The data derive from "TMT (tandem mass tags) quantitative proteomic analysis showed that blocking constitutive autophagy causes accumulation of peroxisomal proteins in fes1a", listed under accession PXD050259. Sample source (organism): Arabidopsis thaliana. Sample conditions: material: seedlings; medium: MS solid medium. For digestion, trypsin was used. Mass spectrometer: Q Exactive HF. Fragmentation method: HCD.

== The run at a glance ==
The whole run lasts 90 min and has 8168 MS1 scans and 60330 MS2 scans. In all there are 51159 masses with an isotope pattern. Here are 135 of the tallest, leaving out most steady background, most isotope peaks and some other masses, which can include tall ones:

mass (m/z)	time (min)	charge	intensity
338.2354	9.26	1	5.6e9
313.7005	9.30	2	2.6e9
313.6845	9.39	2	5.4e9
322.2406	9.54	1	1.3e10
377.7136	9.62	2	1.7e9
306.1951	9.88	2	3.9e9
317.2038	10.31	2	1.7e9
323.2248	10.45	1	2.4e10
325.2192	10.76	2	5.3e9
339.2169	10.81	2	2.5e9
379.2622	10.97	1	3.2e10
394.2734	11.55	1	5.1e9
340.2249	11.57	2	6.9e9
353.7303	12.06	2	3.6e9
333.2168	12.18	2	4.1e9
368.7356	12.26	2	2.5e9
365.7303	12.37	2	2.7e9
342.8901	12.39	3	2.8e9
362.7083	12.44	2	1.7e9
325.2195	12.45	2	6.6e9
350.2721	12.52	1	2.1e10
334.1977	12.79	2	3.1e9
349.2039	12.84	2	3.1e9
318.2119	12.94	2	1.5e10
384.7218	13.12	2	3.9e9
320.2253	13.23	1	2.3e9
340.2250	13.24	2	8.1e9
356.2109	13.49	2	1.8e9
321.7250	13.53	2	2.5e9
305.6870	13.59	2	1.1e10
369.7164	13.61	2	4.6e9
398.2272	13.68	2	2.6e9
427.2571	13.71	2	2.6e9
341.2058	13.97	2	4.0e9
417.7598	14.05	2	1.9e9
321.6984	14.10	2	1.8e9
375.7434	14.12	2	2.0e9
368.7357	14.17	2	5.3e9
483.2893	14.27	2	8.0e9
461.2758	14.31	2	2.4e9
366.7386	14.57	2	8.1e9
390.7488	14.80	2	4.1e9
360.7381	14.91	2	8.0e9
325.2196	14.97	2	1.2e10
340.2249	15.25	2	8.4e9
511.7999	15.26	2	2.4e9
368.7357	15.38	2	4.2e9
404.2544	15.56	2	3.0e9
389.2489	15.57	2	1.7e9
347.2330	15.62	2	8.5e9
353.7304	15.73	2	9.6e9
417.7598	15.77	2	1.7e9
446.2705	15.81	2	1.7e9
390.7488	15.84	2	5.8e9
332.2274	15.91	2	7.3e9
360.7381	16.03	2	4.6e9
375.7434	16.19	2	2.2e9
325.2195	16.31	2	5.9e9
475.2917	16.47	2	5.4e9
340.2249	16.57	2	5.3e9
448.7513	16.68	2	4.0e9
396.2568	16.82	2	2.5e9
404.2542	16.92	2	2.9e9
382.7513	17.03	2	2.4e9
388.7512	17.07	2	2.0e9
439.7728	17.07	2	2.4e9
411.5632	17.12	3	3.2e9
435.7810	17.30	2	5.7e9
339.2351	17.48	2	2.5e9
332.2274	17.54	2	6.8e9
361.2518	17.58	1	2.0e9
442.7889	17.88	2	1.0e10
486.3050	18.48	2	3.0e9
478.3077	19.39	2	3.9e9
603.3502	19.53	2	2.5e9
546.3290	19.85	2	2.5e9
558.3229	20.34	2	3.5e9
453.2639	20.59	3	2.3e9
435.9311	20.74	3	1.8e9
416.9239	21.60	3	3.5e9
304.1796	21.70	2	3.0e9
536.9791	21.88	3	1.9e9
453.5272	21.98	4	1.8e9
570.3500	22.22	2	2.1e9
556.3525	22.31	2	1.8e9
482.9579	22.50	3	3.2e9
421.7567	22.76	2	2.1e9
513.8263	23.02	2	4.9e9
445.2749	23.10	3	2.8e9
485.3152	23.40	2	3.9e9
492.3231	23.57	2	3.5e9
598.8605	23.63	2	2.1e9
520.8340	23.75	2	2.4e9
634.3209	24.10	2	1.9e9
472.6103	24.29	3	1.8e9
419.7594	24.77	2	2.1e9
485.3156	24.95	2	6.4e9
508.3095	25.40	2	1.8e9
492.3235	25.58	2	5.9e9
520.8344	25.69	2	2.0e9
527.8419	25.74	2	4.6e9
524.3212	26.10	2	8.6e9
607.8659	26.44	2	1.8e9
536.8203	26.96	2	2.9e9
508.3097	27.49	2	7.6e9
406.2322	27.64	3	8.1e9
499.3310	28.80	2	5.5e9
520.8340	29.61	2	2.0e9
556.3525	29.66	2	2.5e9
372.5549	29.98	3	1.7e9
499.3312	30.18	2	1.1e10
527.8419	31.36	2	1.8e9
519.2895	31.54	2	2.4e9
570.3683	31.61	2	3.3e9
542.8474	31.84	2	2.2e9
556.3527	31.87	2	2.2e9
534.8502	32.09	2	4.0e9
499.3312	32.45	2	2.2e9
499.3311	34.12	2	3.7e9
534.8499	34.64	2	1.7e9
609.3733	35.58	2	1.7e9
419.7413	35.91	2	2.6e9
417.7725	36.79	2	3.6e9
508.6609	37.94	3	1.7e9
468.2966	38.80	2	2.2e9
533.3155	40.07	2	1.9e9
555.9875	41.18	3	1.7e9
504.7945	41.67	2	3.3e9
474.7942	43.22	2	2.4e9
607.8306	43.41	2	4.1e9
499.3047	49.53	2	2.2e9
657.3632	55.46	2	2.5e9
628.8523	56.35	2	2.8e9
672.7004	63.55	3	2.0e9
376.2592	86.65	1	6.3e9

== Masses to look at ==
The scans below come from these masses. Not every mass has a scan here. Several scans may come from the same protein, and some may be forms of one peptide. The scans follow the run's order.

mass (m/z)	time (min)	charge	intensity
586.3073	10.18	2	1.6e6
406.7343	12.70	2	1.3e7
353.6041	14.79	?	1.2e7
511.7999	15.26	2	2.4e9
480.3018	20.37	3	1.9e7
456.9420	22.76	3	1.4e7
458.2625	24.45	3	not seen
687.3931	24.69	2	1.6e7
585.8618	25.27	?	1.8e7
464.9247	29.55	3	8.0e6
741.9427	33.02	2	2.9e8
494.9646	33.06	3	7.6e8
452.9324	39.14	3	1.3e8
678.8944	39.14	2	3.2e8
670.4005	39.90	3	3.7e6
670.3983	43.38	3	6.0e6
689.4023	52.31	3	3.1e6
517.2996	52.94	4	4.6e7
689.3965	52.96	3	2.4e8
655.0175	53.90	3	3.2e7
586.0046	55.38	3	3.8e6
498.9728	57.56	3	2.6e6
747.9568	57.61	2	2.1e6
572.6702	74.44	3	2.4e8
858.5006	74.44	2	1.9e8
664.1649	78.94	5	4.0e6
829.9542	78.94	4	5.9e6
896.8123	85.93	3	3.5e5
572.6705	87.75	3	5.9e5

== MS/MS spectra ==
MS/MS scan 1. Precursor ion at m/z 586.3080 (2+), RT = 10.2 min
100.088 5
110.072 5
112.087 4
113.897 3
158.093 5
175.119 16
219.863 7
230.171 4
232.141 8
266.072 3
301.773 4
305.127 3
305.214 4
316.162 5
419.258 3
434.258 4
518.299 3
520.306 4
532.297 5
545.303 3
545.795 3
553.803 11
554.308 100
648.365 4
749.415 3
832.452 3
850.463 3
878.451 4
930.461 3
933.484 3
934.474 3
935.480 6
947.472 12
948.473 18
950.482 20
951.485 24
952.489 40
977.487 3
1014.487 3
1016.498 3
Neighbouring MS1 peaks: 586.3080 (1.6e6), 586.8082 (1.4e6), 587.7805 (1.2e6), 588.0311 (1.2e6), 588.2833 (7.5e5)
Interpreted peaks: y1 at 175.12, b1 at 419.26, b2 at 520.31, b3 at 648.37, b4 at 749.42, b5 at 850.46, y1-NH3 at 158.09, y2-NH3 at 305.13, b5-H2O at 832.45, precursor-CH4SO++ at 554.31, immonium R-NH3 at 112.09, intact tag at 305.21
Sequence: [+304.2071]-NTQTTM[+15.9949]R, high, 90%

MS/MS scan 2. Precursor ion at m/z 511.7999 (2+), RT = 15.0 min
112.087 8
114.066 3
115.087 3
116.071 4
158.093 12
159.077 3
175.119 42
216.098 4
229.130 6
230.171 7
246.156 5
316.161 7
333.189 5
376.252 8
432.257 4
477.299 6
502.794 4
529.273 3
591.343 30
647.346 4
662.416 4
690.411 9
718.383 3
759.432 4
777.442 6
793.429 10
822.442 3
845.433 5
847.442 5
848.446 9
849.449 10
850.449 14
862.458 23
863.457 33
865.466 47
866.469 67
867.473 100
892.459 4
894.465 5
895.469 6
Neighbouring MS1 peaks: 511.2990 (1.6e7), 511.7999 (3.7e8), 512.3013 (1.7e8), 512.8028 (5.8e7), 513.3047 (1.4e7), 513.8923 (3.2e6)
Interpreted peaks: y1 at 175.12, y2 at 246.16, y3 at 333.19, y4 at 432.26, y6 at 647.35, b1 at 376.25, b2 at 477.30, b3 at 591.34, b4 at 690.41, b5 at 777.44, y1-NH3 at 158.09, y2-NH3 at 229.13, y3-NH3 at 316.16, y5-NH3 at 529.27, b5-H2O at 759.43, a4 at 662.42, precursor-H2O++ at 502.79, immonium R-NH3 at 112.09
Sequence: [+304.2071]-ATNVSAR, very high, 99%

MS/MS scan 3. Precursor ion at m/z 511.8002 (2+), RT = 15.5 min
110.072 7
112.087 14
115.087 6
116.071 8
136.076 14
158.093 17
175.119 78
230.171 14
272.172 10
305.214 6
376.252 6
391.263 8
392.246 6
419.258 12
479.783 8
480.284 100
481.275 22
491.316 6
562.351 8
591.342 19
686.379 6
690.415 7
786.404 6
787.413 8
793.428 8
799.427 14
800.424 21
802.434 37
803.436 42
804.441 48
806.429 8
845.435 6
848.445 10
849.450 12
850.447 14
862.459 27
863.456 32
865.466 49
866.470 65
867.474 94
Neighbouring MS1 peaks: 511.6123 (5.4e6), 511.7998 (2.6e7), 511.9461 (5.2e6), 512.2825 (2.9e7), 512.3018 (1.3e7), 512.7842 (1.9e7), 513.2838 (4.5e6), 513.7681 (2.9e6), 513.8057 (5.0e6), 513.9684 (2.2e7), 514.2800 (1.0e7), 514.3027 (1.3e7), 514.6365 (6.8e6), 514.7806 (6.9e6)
Same precursor as scan 2. Shared peaks include that scan's b1, b3, b4 and y1.
Interpreted peaks: y1 at 175.12, b1 at 376.25, b3 at 591.34, b4 at 690.42, y1-NH3 at 158.09, immonium R-NH3 at 112.09, intact tag at 305.21
Sequence: [+304.2071]-ATNVSAR, high, 85%

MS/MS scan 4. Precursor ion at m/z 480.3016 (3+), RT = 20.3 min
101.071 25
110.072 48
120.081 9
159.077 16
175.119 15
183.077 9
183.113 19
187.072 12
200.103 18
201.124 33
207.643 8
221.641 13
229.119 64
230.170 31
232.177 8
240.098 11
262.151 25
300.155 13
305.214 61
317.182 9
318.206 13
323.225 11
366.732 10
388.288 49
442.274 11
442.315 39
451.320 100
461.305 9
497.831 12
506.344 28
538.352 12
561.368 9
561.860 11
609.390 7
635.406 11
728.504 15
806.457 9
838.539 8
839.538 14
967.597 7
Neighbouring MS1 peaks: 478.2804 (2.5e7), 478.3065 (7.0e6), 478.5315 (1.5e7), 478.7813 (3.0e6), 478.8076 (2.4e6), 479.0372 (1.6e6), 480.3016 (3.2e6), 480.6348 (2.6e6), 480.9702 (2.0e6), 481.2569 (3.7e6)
Interpreted peaks: y1 at 451.32, y2++ at 442.32, y3++ at 506.34, b2 at 229.12, b3 at 300.16, y3-NH3++ at 497.83, y4-NH3++ at 561.86, a2 at 201.12, immonium Q at 101.07, intact tag at 305.21
Sequence: LDAQQK[+304.2071]K[+304.2071], very high, 98%

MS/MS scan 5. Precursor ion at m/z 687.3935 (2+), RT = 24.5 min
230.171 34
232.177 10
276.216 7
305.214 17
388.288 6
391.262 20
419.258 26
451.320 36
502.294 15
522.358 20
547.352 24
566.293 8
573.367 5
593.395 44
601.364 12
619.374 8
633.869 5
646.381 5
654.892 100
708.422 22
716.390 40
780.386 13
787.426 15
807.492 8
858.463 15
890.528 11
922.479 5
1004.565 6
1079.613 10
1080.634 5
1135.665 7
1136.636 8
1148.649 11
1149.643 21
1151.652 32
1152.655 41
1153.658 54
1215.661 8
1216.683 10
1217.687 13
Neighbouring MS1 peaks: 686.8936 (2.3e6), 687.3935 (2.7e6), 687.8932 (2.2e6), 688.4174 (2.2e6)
Interpreted peaks: y1 at 451.32, y2 at 522.36, y3 at 593.40, y4 at 708.42, y5 at 807.49, b1 at 419.26, b2 at 566.29, b4 at 780.39, y6-CH4SO at 890.53, b2-CH4SO at 502.29, b3-CH4SO at 601.36, b4-CH4SO at 716.39, b5-CH4SO at 787.43, b6-CH4SO at 858.46, a1 at 391.26, precursor-CH4SO++ at 654.89, intact tag at 305.21
Sequence: [+304.2071]-NM[+15.9949]VDAAK[+304.2071] as its M+1 isotope, very high, 99%

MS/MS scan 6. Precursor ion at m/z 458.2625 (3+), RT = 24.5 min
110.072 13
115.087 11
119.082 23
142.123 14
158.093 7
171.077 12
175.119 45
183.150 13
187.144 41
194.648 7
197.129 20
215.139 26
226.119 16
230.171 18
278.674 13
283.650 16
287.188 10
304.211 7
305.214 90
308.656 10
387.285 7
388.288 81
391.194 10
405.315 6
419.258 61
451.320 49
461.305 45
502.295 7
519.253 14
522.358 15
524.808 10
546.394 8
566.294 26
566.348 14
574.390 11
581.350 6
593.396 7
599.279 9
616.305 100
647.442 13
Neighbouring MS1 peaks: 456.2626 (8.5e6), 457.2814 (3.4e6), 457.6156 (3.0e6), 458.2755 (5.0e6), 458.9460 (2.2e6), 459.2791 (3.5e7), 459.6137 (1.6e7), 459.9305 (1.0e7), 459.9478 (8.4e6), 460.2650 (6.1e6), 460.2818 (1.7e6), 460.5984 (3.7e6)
Interpreted peaks: y1 at 451.32, y2 at 522.36, y3 at 593.40, b1 at 419.26, b2 at 566.29, b2-CH4SO at 502.30, intact tag at 305.21
Sequence: [+304.2071]-NM[+15.9949]VDAAK[+304.2071], very high, 99%

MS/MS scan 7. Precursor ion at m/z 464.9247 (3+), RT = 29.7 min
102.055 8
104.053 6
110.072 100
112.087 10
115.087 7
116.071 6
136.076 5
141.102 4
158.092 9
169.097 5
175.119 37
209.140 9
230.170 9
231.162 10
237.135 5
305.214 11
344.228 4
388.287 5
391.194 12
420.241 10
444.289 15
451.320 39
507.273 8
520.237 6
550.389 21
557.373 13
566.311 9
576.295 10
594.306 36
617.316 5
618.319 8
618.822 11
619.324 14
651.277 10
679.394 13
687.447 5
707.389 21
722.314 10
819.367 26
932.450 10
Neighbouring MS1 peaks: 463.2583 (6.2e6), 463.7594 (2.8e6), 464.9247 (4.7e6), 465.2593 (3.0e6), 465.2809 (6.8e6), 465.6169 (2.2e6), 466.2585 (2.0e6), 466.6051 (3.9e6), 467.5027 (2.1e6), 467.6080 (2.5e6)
Interpreted peaks: y1 at 175.12, y3 at 391.19, y4 at 520.24, y5 at 651.28, y6 at 722.31, y7 at 819.37, y8 at 932.45, b1++ at 231.16, y1-NH3 at 158.09, b2-NH3 at 557.37, immonium E at 102.06, immonium M at 104.05, immonium R-NH3 at 112.09, intact tag at 305.21
Sequence: [+304.2071]-RLPAMESER, very high, 99%

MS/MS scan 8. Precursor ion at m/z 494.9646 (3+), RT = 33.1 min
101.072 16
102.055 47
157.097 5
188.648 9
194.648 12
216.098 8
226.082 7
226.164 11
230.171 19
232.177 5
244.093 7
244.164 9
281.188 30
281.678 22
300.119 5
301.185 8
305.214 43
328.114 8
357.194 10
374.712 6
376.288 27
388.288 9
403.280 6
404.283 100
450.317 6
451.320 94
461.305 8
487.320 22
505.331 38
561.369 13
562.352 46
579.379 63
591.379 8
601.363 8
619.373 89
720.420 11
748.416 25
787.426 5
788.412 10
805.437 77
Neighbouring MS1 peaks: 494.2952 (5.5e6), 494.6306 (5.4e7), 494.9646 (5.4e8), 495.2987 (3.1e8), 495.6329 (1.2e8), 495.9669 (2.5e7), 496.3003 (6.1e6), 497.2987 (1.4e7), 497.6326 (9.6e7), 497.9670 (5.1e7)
Interpreted peaks: y1 at 451.32, y1++ at 226.16, y2 at 579.38, b1 at 404.28, b2 at 505.33, b3 at 619.37, b4 at 748.42, b5 at 805.44, y2-H2O at 561.37, y2-NH3 at 562.35, y2-NH3++ at 281.68, b2-H2O at 487.32, b3-H2O at 601.36, b5-H2O at 787.43, b5-NH3 at 788.41, a1 at 376.29, a3 at 591.38, a4 at 720.42, int(GV) at 157.10, int(TN) at 216.10, int(NE-H2O) at 226.08, int(NE) at 244.09, immonium Q at 101.07, immonium E at 102.06, intact tag at 305.21
Sequence: [+304.2071]-VTNEGVQK[+304.2071], very high, 99%

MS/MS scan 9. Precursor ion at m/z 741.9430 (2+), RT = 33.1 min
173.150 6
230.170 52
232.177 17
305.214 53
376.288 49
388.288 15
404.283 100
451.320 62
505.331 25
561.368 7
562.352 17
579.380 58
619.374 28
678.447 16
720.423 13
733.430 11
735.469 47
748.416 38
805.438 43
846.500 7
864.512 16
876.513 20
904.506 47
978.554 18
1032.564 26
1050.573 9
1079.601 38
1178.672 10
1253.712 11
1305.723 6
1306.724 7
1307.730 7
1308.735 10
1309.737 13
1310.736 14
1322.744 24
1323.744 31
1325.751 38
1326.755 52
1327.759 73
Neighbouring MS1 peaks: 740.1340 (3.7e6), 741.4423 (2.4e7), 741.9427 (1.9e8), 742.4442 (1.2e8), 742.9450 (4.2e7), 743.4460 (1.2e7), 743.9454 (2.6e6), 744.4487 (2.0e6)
The same neutral mass as scan 8, in a different charge state and at about the same time. The peaks in common include scan 8's b1, b2, b3, b4, b5, y1 and y2.
Interpreted peaks: y1 at 451.32, y2 at 579.38, y3 at 678.45, y4 at 735.47, y5 at 864.51, y6 at 978.55, y7 at 1079.60, b1 at 404.28, b2 at 505.33, b3 at 619.37, b4 at 748.42, b5 at 805.44, b6 at 904.51, b7 at 1032.56, y2-H2O at 561.37, y2-NH3 at 562.35, y5-H2O at 846.50, a1 at 376.29, a4 at 720.42, a6 at 876.51, precursor-NH3++ at 733.43, intact tag at 305.21
Sequence: [+304.2071]-VTNEGVQK[+304.2071], very high, 99%

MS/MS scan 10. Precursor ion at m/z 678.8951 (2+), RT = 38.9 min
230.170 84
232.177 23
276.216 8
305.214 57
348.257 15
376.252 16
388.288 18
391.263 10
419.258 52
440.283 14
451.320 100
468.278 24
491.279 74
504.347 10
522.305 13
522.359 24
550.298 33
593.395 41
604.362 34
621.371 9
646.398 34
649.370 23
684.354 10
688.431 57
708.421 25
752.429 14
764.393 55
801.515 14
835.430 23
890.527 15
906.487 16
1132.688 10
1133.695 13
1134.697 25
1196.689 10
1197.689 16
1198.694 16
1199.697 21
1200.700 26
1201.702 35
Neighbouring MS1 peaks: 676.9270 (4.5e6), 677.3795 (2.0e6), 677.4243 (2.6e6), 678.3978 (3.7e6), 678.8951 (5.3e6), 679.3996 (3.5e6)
Against scan 6, the neutral mass is about 15.99 Da lighter. Shared peaks include that scan's b1, y1, y2 and y3. Shifted by that mass: that scan's b2 to 550.30.
Interpreted peaks: y1 at 451.32, y2 at 522.36, y3 at 593.40, y4 at 708.42, b1 at 419.26, b2 at 550.30, b3 at 649.37, b4 at 764.39, b5 at 835.43, y2-H2O at 504.35, a1 at 391.26, a2 at 522.31, a3 at 621.37, intact tag at 305.21
Sequence: [+304.2071]-NMVDAAK[+304.2071], very high, 99%

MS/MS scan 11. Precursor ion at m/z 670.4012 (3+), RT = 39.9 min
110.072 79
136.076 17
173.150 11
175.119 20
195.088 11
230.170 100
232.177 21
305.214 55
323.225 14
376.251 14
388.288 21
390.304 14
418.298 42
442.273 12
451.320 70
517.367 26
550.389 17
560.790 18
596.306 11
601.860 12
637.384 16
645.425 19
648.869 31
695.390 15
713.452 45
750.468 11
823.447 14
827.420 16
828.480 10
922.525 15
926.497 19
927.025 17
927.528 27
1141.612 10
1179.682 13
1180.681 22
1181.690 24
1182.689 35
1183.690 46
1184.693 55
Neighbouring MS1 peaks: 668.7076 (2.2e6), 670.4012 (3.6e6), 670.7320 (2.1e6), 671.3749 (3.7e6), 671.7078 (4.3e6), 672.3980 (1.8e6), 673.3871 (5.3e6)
Interpreted peaks: y1 at 451.32, y2 at 550.39, y3 at 713.45, y4 at 828.48, b6++ at 648.87, immonium Y at 136.08, intact tag at 305.21
Sequence: [+304.2071]-K[+304.2071]VSEEDYVK[+304.2071], high, 90%

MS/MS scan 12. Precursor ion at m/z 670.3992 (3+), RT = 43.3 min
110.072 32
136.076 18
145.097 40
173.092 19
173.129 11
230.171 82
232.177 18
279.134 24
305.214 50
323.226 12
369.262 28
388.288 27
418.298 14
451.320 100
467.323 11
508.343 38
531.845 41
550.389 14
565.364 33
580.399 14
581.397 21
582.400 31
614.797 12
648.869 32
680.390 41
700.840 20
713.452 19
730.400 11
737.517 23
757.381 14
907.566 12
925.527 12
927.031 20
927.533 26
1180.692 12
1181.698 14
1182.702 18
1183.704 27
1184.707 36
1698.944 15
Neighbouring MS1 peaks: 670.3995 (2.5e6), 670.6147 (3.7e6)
The same precursor as scan 11, but 3 min later. The peaks in common include scan 11's b6++, y1, y2 and y3.
Interpreted peaks: y1 at 451.32, y2 at 550.39, y3 at 713.45, b1 at 737.52, b1++ at 369.26, b5 at 1181.70, b6++ at 648.87, b7++ at 730.40, immonium Y at 136.08, intact tag at 305.21, b5 13C at 1182.70
Sequence: [+304.2071]-K[+304.2071]VSEEDYVK[+304.2071], very high, 99%

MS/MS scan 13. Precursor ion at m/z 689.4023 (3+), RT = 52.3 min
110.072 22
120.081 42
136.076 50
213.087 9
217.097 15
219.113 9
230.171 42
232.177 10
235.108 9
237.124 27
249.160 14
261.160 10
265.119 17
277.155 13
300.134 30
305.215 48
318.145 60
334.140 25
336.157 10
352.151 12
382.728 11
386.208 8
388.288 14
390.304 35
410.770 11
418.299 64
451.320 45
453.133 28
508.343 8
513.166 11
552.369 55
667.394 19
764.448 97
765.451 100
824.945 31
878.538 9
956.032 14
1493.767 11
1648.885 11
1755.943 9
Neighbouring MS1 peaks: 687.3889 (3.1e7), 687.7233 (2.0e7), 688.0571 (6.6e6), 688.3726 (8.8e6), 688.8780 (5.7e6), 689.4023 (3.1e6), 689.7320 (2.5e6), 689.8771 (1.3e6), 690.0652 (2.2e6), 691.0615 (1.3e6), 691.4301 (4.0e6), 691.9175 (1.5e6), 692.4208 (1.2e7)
Interpreted peaks: y1 at 451.32, y4++ at 410.77, y12 at 1648.89, y12++ at 824.95, b1 at 418.30, a1 at 390.30, intact tag at 305.22
Sequence: [+304.2071]-IPSSEEIADRVNK[+304.2071], high, 90%

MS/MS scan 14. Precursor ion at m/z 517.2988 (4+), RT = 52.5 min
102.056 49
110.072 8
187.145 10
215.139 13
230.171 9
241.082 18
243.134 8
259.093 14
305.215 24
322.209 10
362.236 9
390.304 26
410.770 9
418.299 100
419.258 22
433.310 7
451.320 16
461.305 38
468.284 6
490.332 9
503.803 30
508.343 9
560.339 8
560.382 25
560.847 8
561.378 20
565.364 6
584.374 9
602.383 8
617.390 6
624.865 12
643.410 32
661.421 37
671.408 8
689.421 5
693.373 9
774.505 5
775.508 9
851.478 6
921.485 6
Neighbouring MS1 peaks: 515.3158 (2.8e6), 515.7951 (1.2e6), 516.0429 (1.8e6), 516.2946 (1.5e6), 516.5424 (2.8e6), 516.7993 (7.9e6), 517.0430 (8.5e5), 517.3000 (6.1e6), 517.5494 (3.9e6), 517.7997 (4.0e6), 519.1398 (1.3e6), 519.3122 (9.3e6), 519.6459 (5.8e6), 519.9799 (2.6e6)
Same neutral mass as scan 13, in a different charge state and at about the same time. Recurring here: that scan's b1, y1 and y4++.
Interpreted peaks: y1 at 451.32, y2 at 565.36, y4++ at 410.77, y5++ at 468.28, y6++ at 503.80, y7++ at 560.34, y8++ at 624.87, b1 at 418.30, b3 at 602.38, b4 at 689.42, y1-H2O at 433.31, b3-H2O at 584.37, b4-H2O at 671.41, a1 at 390.30, a4 at 661.42, immonium E at 102.06, intact tag at 305.22
Sequence: [+304.2071]-IPSSEEIADRVNK[+304.2071], very high, 99%

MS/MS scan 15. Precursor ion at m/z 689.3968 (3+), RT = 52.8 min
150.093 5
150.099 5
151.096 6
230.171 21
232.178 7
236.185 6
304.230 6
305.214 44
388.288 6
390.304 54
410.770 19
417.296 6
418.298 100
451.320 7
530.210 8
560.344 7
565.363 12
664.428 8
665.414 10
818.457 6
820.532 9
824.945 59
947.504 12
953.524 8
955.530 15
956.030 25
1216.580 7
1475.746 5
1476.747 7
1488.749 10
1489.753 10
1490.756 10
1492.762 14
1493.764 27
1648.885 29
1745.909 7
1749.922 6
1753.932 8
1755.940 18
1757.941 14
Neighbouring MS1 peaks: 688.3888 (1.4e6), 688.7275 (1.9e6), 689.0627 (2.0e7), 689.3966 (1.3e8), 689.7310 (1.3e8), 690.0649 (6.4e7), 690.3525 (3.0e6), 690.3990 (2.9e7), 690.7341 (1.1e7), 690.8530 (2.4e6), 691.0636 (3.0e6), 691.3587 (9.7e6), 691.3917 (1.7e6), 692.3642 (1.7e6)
The same neutral mass as scan 14, at another charge and at about the same time. Shared peaks include scan 14's b1, y1, y2, y4++ and y7++.
Interpreted peaks: y1 at 451.32, y2 at 565.36, y3 at 664.43, y4 at 820.53, y4++ at 410.77, y7++ at 560.34, y12 at 1648.89, y12++ at 824.95, b1 at 418.30, b5 at 818.46, b6 at 947.50, a1 at 390.30, int(PSSEE) at 530.21, intact tag at 305.21
Sequence: [+304.2071]-IPSSEEIADRVNK[+304.2071], very high, 99%

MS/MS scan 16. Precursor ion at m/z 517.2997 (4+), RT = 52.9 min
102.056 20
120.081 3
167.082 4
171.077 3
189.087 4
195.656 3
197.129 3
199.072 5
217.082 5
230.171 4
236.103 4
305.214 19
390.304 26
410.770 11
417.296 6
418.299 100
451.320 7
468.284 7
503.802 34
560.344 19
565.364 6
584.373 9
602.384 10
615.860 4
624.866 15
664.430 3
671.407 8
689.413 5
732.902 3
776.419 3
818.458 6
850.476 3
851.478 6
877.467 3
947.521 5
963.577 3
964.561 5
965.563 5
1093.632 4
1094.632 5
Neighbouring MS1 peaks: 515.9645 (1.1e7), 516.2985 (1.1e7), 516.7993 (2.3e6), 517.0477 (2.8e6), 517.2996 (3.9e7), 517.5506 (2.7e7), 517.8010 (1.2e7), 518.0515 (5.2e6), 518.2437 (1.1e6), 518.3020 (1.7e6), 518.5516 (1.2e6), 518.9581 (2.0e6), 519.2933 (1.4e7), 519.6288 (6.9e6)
The same neutral mass as scan 15, in a different charge state and at about the same time. Shared peaks include that scan's b1, b5, y1, y2, y3, y4++ and y7++.
Interpreted peaks: y1 at 451.32, y2 at 565.36, y3 at 664.43, y4++ at 410.77, y5++ at 468.28, y6++ at 503.80, y7++ at 560.34, y8++ at 624.87, y10++ at 732.90, y11++ at 776.42, b1 at 418.30, b3 at 602.38, b4 at 689.41, b5 at 818.46, y8-H2O++ at 615.86, b3-H2O at 584.37, b4-H2O at 671.41, a1 at 390.30, int(SE-CO) at 189.09, int(SE-H2O) at 199.07, int(SE) at 217.08, immonium E at 102.06, intact tag at 305.21
Sequence: [+304.2071]-IPSSEEIADRVNK[+304.2071], very high, 99%

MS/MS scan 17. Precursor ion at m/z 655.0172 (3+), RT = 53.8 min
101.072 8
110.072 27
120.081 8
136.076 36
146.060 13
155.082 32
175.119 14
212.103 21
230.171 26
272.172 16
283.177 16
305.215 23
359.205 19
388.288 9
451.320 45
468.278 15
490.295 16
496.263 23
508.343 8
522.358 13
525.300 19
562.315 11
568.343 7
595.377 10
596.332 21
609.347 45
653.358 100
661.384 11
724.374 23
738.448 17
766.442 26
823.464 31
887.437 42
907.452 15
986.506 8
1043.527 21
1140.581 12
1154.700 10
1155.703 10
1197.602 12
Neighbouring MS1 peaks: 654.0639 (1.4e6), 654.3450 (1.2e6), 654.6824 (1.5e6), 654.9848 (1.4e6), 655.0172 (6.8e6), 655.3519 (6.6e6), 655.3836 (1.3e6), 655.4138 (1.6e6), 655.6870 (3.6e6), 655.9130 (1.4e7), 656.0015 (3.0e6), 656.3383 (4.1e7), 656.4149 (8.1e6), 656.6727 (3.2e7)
Interpreted peaks: y1 at 175.12, y2 at 272.17, y3 at 359.21, y4 at 496.26, y5 at 609.35, y6 at 724.37, y7 at 887.44, y8 at 986.51, y9 at 1043.53, y10 at 1140.58, y11 at 1197.60, b1 at 468.28, b2 at 525.30, b3 at 596.33, b4 at 653.36, b5 at 766.44, b6 at 823.46, a3 at 568.34, a5 at 738.45, int(GP) at 155.08, int(GPG) at 212.10, immonium H at 110.07, immonium Y at 136.08, intact tag at 305.22
Sequence: [+304.2071]-YGAGIGPGVYDIHSPR, very high, 99%

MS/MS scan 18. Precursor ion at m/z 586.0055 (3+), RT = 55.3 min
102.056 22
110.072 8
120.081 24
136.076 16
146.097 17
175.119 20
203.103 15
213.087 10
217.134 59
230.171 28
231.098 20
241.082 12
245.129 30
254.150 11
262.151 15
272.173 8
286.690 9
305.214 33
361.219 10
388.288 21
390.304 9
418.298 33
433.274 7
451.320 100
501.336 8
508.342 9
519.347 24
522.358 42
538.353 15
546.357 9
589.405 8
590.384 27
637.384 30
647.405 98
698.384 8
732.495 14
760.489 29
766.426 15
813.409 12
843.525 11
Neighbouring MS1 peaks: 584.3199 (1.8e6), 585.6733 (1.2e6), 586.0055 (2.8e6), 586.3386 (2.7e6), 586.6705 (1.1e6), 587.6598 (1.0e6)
Interpreted peaks: y1 at 451.32, y2 at 522.36, y3 at 637.38, y4 at 766.43, b1 at 418.30, b2 at 519.35, b3 at 590.38, b4 at 647.41, b5 at 760.49, b2-H2O at 501.34, b6-H2O at 843.53, a1 at 390.30, a5 at 732.50, int(TE-CO) at 203.10, int(TE-H2O) at 213.09, int(TE) at 231.10, immonium E at 102.06, intact tag at 305.21
Sequence: [+304.2071]-LTAGLTEEDAK[+304.2071], very high, 99%

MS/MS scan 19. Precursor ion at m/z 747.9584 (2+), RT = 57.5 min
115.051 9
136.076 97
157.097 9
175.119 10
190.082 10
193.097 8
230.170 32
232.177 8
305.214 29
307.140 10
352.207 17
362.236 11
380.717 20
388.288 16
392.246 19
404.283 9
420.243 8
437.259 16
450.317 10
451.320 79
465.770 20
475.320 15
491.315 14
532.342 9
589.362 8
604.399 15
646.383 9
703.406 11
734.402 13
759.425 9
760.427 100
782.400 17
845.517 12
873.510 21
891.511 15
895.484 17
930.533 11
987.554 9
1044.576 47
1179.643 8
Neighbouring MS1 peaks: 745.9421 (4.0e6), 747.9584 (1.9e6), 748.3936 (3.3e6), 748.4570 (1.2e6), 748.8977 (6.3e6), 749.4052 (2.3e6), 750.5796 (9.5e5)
Interpreted peaks: y1 at 451.32, y5 at 891.51, b1 at 392.25, b2 at 491.32, b3 at 604.40, intact tag at 305.21
Sequence: [+304.2071]-SVLPDVEK[+304.2071], low, 55%

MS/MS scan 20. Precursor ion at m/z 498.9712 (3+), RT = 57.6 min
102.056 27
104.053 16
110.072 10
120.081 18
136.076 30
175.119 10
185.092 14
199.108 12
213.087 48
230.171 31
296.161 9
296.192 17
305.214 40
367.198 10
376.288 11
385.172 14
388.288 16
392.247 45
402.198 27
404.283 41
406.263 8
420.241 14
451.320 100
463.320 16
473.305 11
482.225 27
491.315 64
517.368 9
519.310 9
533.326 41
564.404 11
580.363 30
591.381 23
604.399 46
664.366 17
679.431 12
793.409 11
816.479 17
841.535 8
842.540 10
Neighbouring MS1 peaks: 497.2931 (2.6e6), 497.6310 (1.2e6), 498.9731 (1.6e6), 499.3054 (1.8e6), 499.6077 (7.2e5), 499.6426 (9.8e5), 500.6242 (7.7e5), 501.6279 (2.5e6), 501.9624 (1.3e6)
Interpreted peaks: y1 at 451.32, y2 at 580.36, y3 at 679.43, b1 at 392.25, b2 at 491.32, b3 at 604.40, b5 at 816.48, b2-H2O at 473.31, a2 at 463.32, immonium E at 102.06, intact tag at 305.21
Sequence: [+304.2071]-SVLPDVEK[+304.2071], high, 95%

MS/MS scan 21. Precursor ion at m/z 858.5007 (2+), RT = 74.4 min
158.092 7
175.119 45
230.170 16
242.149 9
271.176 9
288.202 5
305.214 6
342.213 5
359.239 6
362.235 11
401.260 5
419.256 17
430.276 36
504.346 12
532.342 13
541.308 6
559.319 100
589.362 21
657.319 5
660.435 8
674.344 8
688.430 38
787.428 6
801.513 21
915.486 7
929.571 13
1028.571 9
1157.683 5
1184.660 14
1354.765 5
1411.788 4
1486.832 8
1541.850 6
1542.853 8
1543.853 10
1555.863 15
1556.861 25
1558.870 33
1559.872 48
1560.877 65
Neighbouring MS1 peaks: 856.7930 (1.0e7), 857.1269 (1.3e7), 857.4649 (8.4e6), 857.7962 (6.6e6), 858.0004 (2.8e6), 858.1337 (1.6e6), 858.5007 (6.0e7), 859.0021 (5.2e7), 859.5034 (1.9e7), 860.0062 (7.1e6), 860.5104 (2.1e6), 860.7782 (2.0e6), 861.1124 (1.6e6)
Interpreted peaks: y1 at 175.12, y2 at 288.20, y3 at 359.24, y4 at 430.28, y5 at 559.32, y6 at 674.34, y7 at 787.43, y8 at 915.49, y9 at 1028.57, y11 at 1184.66, y13 at 1354.77, b1 at 362.24, b2 at 419.26, b3 at 532.34, b4 at 589.36, b5 at 688.43, b6 at 801.51, b7 at 929.57, b9 at 1157.68, y1-NH3 at 158.09, y2-NH3 at 271.18, y3-NH3 at 342.21, y5-H2O at 541.31, y6-NH3 at 657.32, a3 at 504.35, a5 at 660.44, int(IQ) at 242.15, intact tag at 305.21
Sequence: [+304.2071]-GGIGVIQIDEAALR, very high, 99%

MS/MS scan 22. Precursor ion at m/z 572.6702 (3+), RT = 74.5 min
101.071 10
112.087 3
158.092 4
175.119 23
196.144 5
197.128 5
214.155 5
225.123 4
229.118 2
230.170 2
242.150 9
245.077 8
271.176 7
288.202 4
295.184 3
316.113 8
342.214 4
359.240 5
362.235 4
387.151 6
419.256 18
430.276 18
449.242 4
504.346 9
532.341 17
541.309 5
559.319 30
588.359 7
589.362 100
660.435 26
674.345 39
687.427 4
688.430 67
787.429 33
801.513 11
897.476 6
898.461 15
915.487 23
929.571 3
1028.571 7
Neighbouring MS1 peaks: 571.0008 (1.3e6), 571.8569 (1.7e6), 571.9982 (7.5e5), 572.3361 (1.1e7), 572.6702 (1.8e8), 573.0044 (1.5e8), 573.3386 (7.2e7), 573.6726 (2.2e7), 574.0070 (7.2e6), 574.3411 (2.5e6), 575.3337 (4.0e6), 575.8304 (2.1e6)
The same neutral mass as scan 21, in a different charge state and at about the same time. Shared peaks include scan 21's y2, y3, y4, y5, y6, y7, y8 and y9.
Interpreted peaks: y1 at 175.12, y2 at 288.20, y3 at 359.24, y4 at 430.28, y5 at 559.32, y6 at 674.35, y7 at 787.43, y8 at 915.49, y9 at 1028.57, b1 at 362.24, b2 at 419.26, b3 at 532.34, b4 at 589.36, b5 at 688.43, b6 at 801.51, b7 at 929.57, y1-NH3 at 158.09, y2-NH3 at 271.18, y3-NH3 at 342.21, y5-H2O at 541.31, y8-H2O at 897.48, y8-NH3 at 898.46, y8-H2O++ at 449.24, a3 at 504.35, a5 at 660.44, int(IQ-CO) at 214.16, int(ID) at 229.12, int(IQ) at 242.15, int(DE) at 245.08, int(DEA) at 316.11, int(DEAA) at 387.15, immonium Q at 101.07, immonium R-NH3 at 112.09
Sequence: [+304.2071]-GGIGVIQIDEAALR, very high, 99%

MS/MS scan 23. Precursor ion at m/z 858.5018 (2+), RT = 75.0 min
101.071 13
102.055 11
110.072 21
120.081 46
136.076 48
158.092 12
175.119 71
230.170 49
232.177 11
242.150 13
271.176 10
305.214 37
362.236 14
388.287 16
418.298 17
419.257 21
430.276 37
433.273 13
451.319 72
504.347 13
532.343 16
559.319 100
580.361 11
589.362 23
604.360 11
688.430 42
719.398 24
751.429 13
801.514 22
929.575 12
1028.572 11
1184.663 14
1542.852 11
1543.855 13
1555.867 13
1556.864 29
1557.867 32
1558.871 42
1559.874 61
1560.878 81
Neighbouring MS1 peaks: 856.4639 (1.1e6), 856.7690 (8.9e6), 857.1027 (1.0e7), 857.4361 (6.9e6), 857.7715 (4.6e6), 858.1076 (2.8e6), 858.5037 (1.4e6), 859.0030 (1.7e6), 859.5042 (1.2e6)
The same neutral mass as scan 22, at another charge and at about the same time. The peaks in common include that scan's b4, b5, b6, b7, y1, y4, y5 and y9.
Interpreted peaks: y1 at 175.12, y4 at 430.28, y5 at 559.32, y9 at 1028.57, y11 at 1184.66, b1 at 362.24, b2 at 419.26, b3 at 532.34, b4 at 589.36, b5 at 688.43, b6 at 801.51, b7 at 929.58, y1-NH3 at 158.09, y2-NH3 at 271.18, a3 at 504.35, immonium Q at 101.07, immonium E at 102.06, intact tag at 305.21
Sequence: [+304.2071]-GGIGVIQIDEAALR, very high, 99%

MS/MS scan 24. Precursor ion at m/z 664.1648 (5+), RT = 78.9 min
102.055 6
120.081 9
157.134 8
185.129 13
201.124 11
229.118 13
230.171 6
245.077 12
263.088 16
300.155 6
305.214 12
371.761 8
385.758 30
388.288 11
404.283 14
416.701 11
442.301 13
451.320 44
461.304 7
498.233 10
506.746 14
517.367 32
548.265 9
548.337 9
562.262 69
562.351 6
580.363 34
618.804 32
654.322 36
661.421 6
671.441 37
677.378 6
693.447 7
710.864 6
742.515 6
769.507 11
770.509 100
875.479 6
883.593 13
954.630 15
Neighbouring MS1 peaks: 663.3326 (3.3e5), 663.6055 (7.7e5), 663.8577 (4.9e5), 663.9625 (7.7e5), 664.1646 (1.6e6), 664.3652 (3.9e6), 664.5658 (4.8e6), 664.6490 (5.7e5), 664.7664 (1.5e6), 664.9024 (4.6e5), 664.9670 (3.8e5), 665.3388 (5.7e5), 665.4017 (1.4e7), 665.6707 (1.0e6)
Interpreted peaks: y1 at 451.32, y2 at 580.36, y3 at 693.45, b4++ at 416.70, b5++ at 498.23, b6++ at 562.26, b7++ at 618.80, b8++ at 654.32, b9++ at 710.86, y2-H2O at 562.35, int(IK[+304.2071]D) at 661.42, int(K[+304.2071]DE) at 677.38, immonium E at 102.06, intact tag at 305.21
Sequence: [+304.2071]-HETC[+57.0215]YQIALAIK[+304.2071]DEVEDLEK[+304.2071], high, 90%

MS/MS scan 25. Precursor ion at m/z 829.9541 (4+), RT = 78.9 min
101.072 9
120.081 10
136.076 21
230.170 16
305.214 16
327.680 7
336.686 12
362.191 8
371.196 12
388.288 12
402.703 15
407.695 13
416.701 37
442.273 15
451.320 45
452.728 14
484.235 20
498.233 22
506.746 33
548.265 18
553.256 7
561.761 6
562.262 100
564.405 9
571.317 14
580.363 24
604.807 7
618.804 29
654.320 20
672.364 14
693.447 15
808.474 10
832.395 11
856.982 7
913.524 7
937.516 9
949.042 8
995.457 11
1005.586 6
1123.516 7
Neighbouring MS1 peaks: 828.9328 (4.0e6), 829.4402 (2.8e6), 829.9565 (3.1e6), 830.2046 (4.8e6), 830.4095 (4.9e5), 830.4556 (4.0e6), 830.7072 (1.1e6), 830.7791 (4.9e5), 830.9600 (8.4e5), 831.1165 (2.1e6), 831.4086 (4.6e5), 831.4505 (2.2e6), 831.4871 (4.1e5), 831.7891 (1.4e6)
Same neutral mass as scan 24, at another charge and at about the same time. The peaks in common include that scan's b4++, b5++, b6++, b7++, b8++, y1, y2 and y3.
Interpreted peaks: y1 at 451.32, y2 at 580.36, y3 at 693.45, y4 at 808.47, y5 at 937.52, y9++ at 856.98, y10++ at 913.52, y11++ at 949.04, y12++ at 1005.59, b1 at 442.27, b2 at 571.32, b3 at 672.36, b3++ at 336.69, b4 at 832.40, b4++ at 416.70, b5 at 995.46, b5++ at 498.23, b6 at 1123.52, b6++ at 562.26, b7++ at 618.80, b8++ at 654.32, b3-H2O++ at 327.68, b4-H2O++ at 407.70, b6-H2O++ at 553.26, immonium Q at 101.07, immonium Y at 136.08, intact tag at 305.21
Sequence: [+304.2071]-HETC[+57.0215]YQIALAIK[+304.2071]DEVEDLEK[+304.2071], very high, 99%

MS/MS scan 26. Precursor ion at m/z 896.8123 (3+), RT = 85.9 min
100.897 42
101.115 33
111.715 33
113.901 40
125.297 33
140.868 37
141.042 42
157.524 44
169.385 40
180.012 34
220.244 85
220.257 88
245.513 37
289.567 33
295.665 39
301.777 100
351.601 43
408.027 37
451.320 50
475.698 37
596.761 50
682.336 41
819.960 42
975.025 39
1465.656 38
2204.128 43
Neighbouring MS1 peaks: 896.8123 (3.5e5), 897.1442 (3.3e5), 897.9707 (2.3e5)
Interpreted peaks: no assignments
Sequence: unknown

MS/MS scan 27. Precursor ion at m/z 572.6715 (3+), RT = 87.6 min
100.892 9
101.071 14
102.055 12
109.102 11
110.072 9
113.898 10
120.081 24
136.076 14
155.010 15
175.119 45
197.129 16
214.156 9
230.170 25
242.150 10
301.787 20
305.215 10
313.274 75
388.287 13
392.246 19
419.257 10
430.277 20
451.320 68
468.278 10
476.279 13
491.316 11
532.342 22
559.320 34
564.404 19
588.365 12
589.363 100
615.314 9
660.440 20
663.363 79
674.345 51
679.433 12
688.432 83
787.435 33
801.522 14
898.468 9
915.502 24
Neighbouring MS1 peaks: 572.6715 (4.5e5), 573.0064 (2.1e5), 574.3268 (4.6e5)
Same neutral mass as scan 23, in a different charge state, but 13 min later. Recurring here: that scan's b2, b3, b4, b5, b6, y1, y4 and y5.
Interpreted peaks: y1 at 175.12, y4 at 430.28, y5 at 559.32, y6 at 674.35, y7 at 787.44, b2 at 419.26, b3 at 532.34, b4 at 589.36, b5 at 688.43, b6 at 801.52, y8-NH3 at 898.47, a5 at 660.44, int(IQ-CO) at 214.16, int(IQ) at 242.15, immonium Q at 101.07, immonium E at 102.06, intact tag at 305.22
Sequence: [+304.2071]-GGIGVIQIDEAALR, very high, 99%

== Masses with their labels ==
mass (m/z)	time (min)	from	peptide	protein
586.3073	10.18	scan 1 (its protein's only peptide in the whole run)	[+304.2071]-NTQTTM[+15.9949]R	At3g63000 (rests on one peptide)
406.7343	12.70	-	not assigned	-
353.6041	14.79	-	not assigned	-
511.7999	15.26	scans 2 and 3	[+304.2071]-ATNVSAR	MS1
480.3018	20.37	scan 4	LDAQQK[+304.2071]K[+304.2071]	MS1 (or a close relative)
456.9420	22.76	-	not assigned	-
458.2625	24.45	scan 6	[+304.2071]-NM[+15.9949]VDAAK[+304.2071]	MS1
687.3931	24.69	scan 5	[+304.2071]-NM[+15.9949]VDAAK[+304.2071] as its M+1 isotope	MS1
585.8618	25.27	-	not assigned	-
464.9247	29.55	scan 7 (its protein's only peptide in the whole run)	[+304.2071]-RLPAMESER	CSN6A (rests on one peptide)
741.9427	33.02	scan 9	[+304.2071]-VTNEGVQK[+304.2071]	MS1
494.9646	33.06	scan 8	[+304.2071]-VTNEGVQK[+304.2071]	MS1
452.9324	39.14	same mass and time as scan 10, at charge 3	[+304.2071]-NMVDAAK[+304.2071]	MS1
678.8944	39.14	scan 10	[+304.2071]-NMVDAAK[+304.2071]	MS1
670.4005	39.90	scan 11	[+304.2071]-K[+304.2071]VSEEDYVK[+304.2071]	MS1
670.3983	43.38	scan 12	[+304.2071]-K[+304.2071]VSEEDYVK[+304.2071]	MS1
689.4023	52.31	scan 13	[+304.2071]-IPSSEEIADRVNK[+304.2071]	MS1
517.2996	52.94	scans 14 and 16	[+304.2071]-IPSSEEIADRVNK[+304.2071]	MS1
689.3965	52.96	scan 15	[+304.2071]-IPSSEEIADRVNK[+304.2071]	MS1
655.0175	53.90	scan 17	[+304.2071]-YGAGIGPGVYDIHSPR	MS1 (or a close relative)
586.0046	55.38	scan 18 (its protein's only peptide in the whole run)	[+304.2071]-LTAGLTEEDAK[+304.2071]	ATP6 (rests on one peptide)
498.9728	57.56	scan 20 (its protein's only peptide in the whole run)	[+304.2071]-SVLPDVEK[+304.2071]	KU80 (rests on one peptide)
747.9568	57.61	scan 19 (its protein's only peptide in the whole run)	[+304.2071]-SVLPDVEK[+304.2071] (uncertain)	KU80, if the peptide is right (rests on one peptide)
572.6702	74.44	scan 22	[+304.2071]-GGIGVIQIDEAALR	MS1 (or a close relative)
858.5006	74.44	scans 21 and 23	[+304.2071]-GGIGVIQIDEAALR	MS1 (or a close relative)
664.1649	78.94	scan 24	[+304.2071]-HETC[+57.0215]YQIALAIK[+304.2071]DEVEDLEK[+304.2071]	MS1 (or a close relative)
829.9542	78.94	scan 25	[+304.2071]-HETC[+57.0215]YQIALAIK[+304.2071]DEVEDLEK[+304.2071]	MS1 (or a close relative)
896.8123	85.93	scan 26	not assigned	-
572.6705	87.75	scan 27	[+304.2071]-GGIGVIQIDEAALR	MS1 (or a close relative)

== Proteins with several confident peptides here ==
- Scans 2, 3, 4, 5, 6, 8, 9, 10, 11, 12, 13, 14, 15, 16, 17, 21, 22, 23, 24, 25 and 27: 9 peptides of 5-methyltetrahydropteroyltriglutamate--homocysteine methyltransferase 1 (MS1, O50008). These scans cover residues 393-400, 413-426, 457-465, 577-610, 689-717 and 749-755 of its 765 residues. 4 of the peptides could also come from a close relative.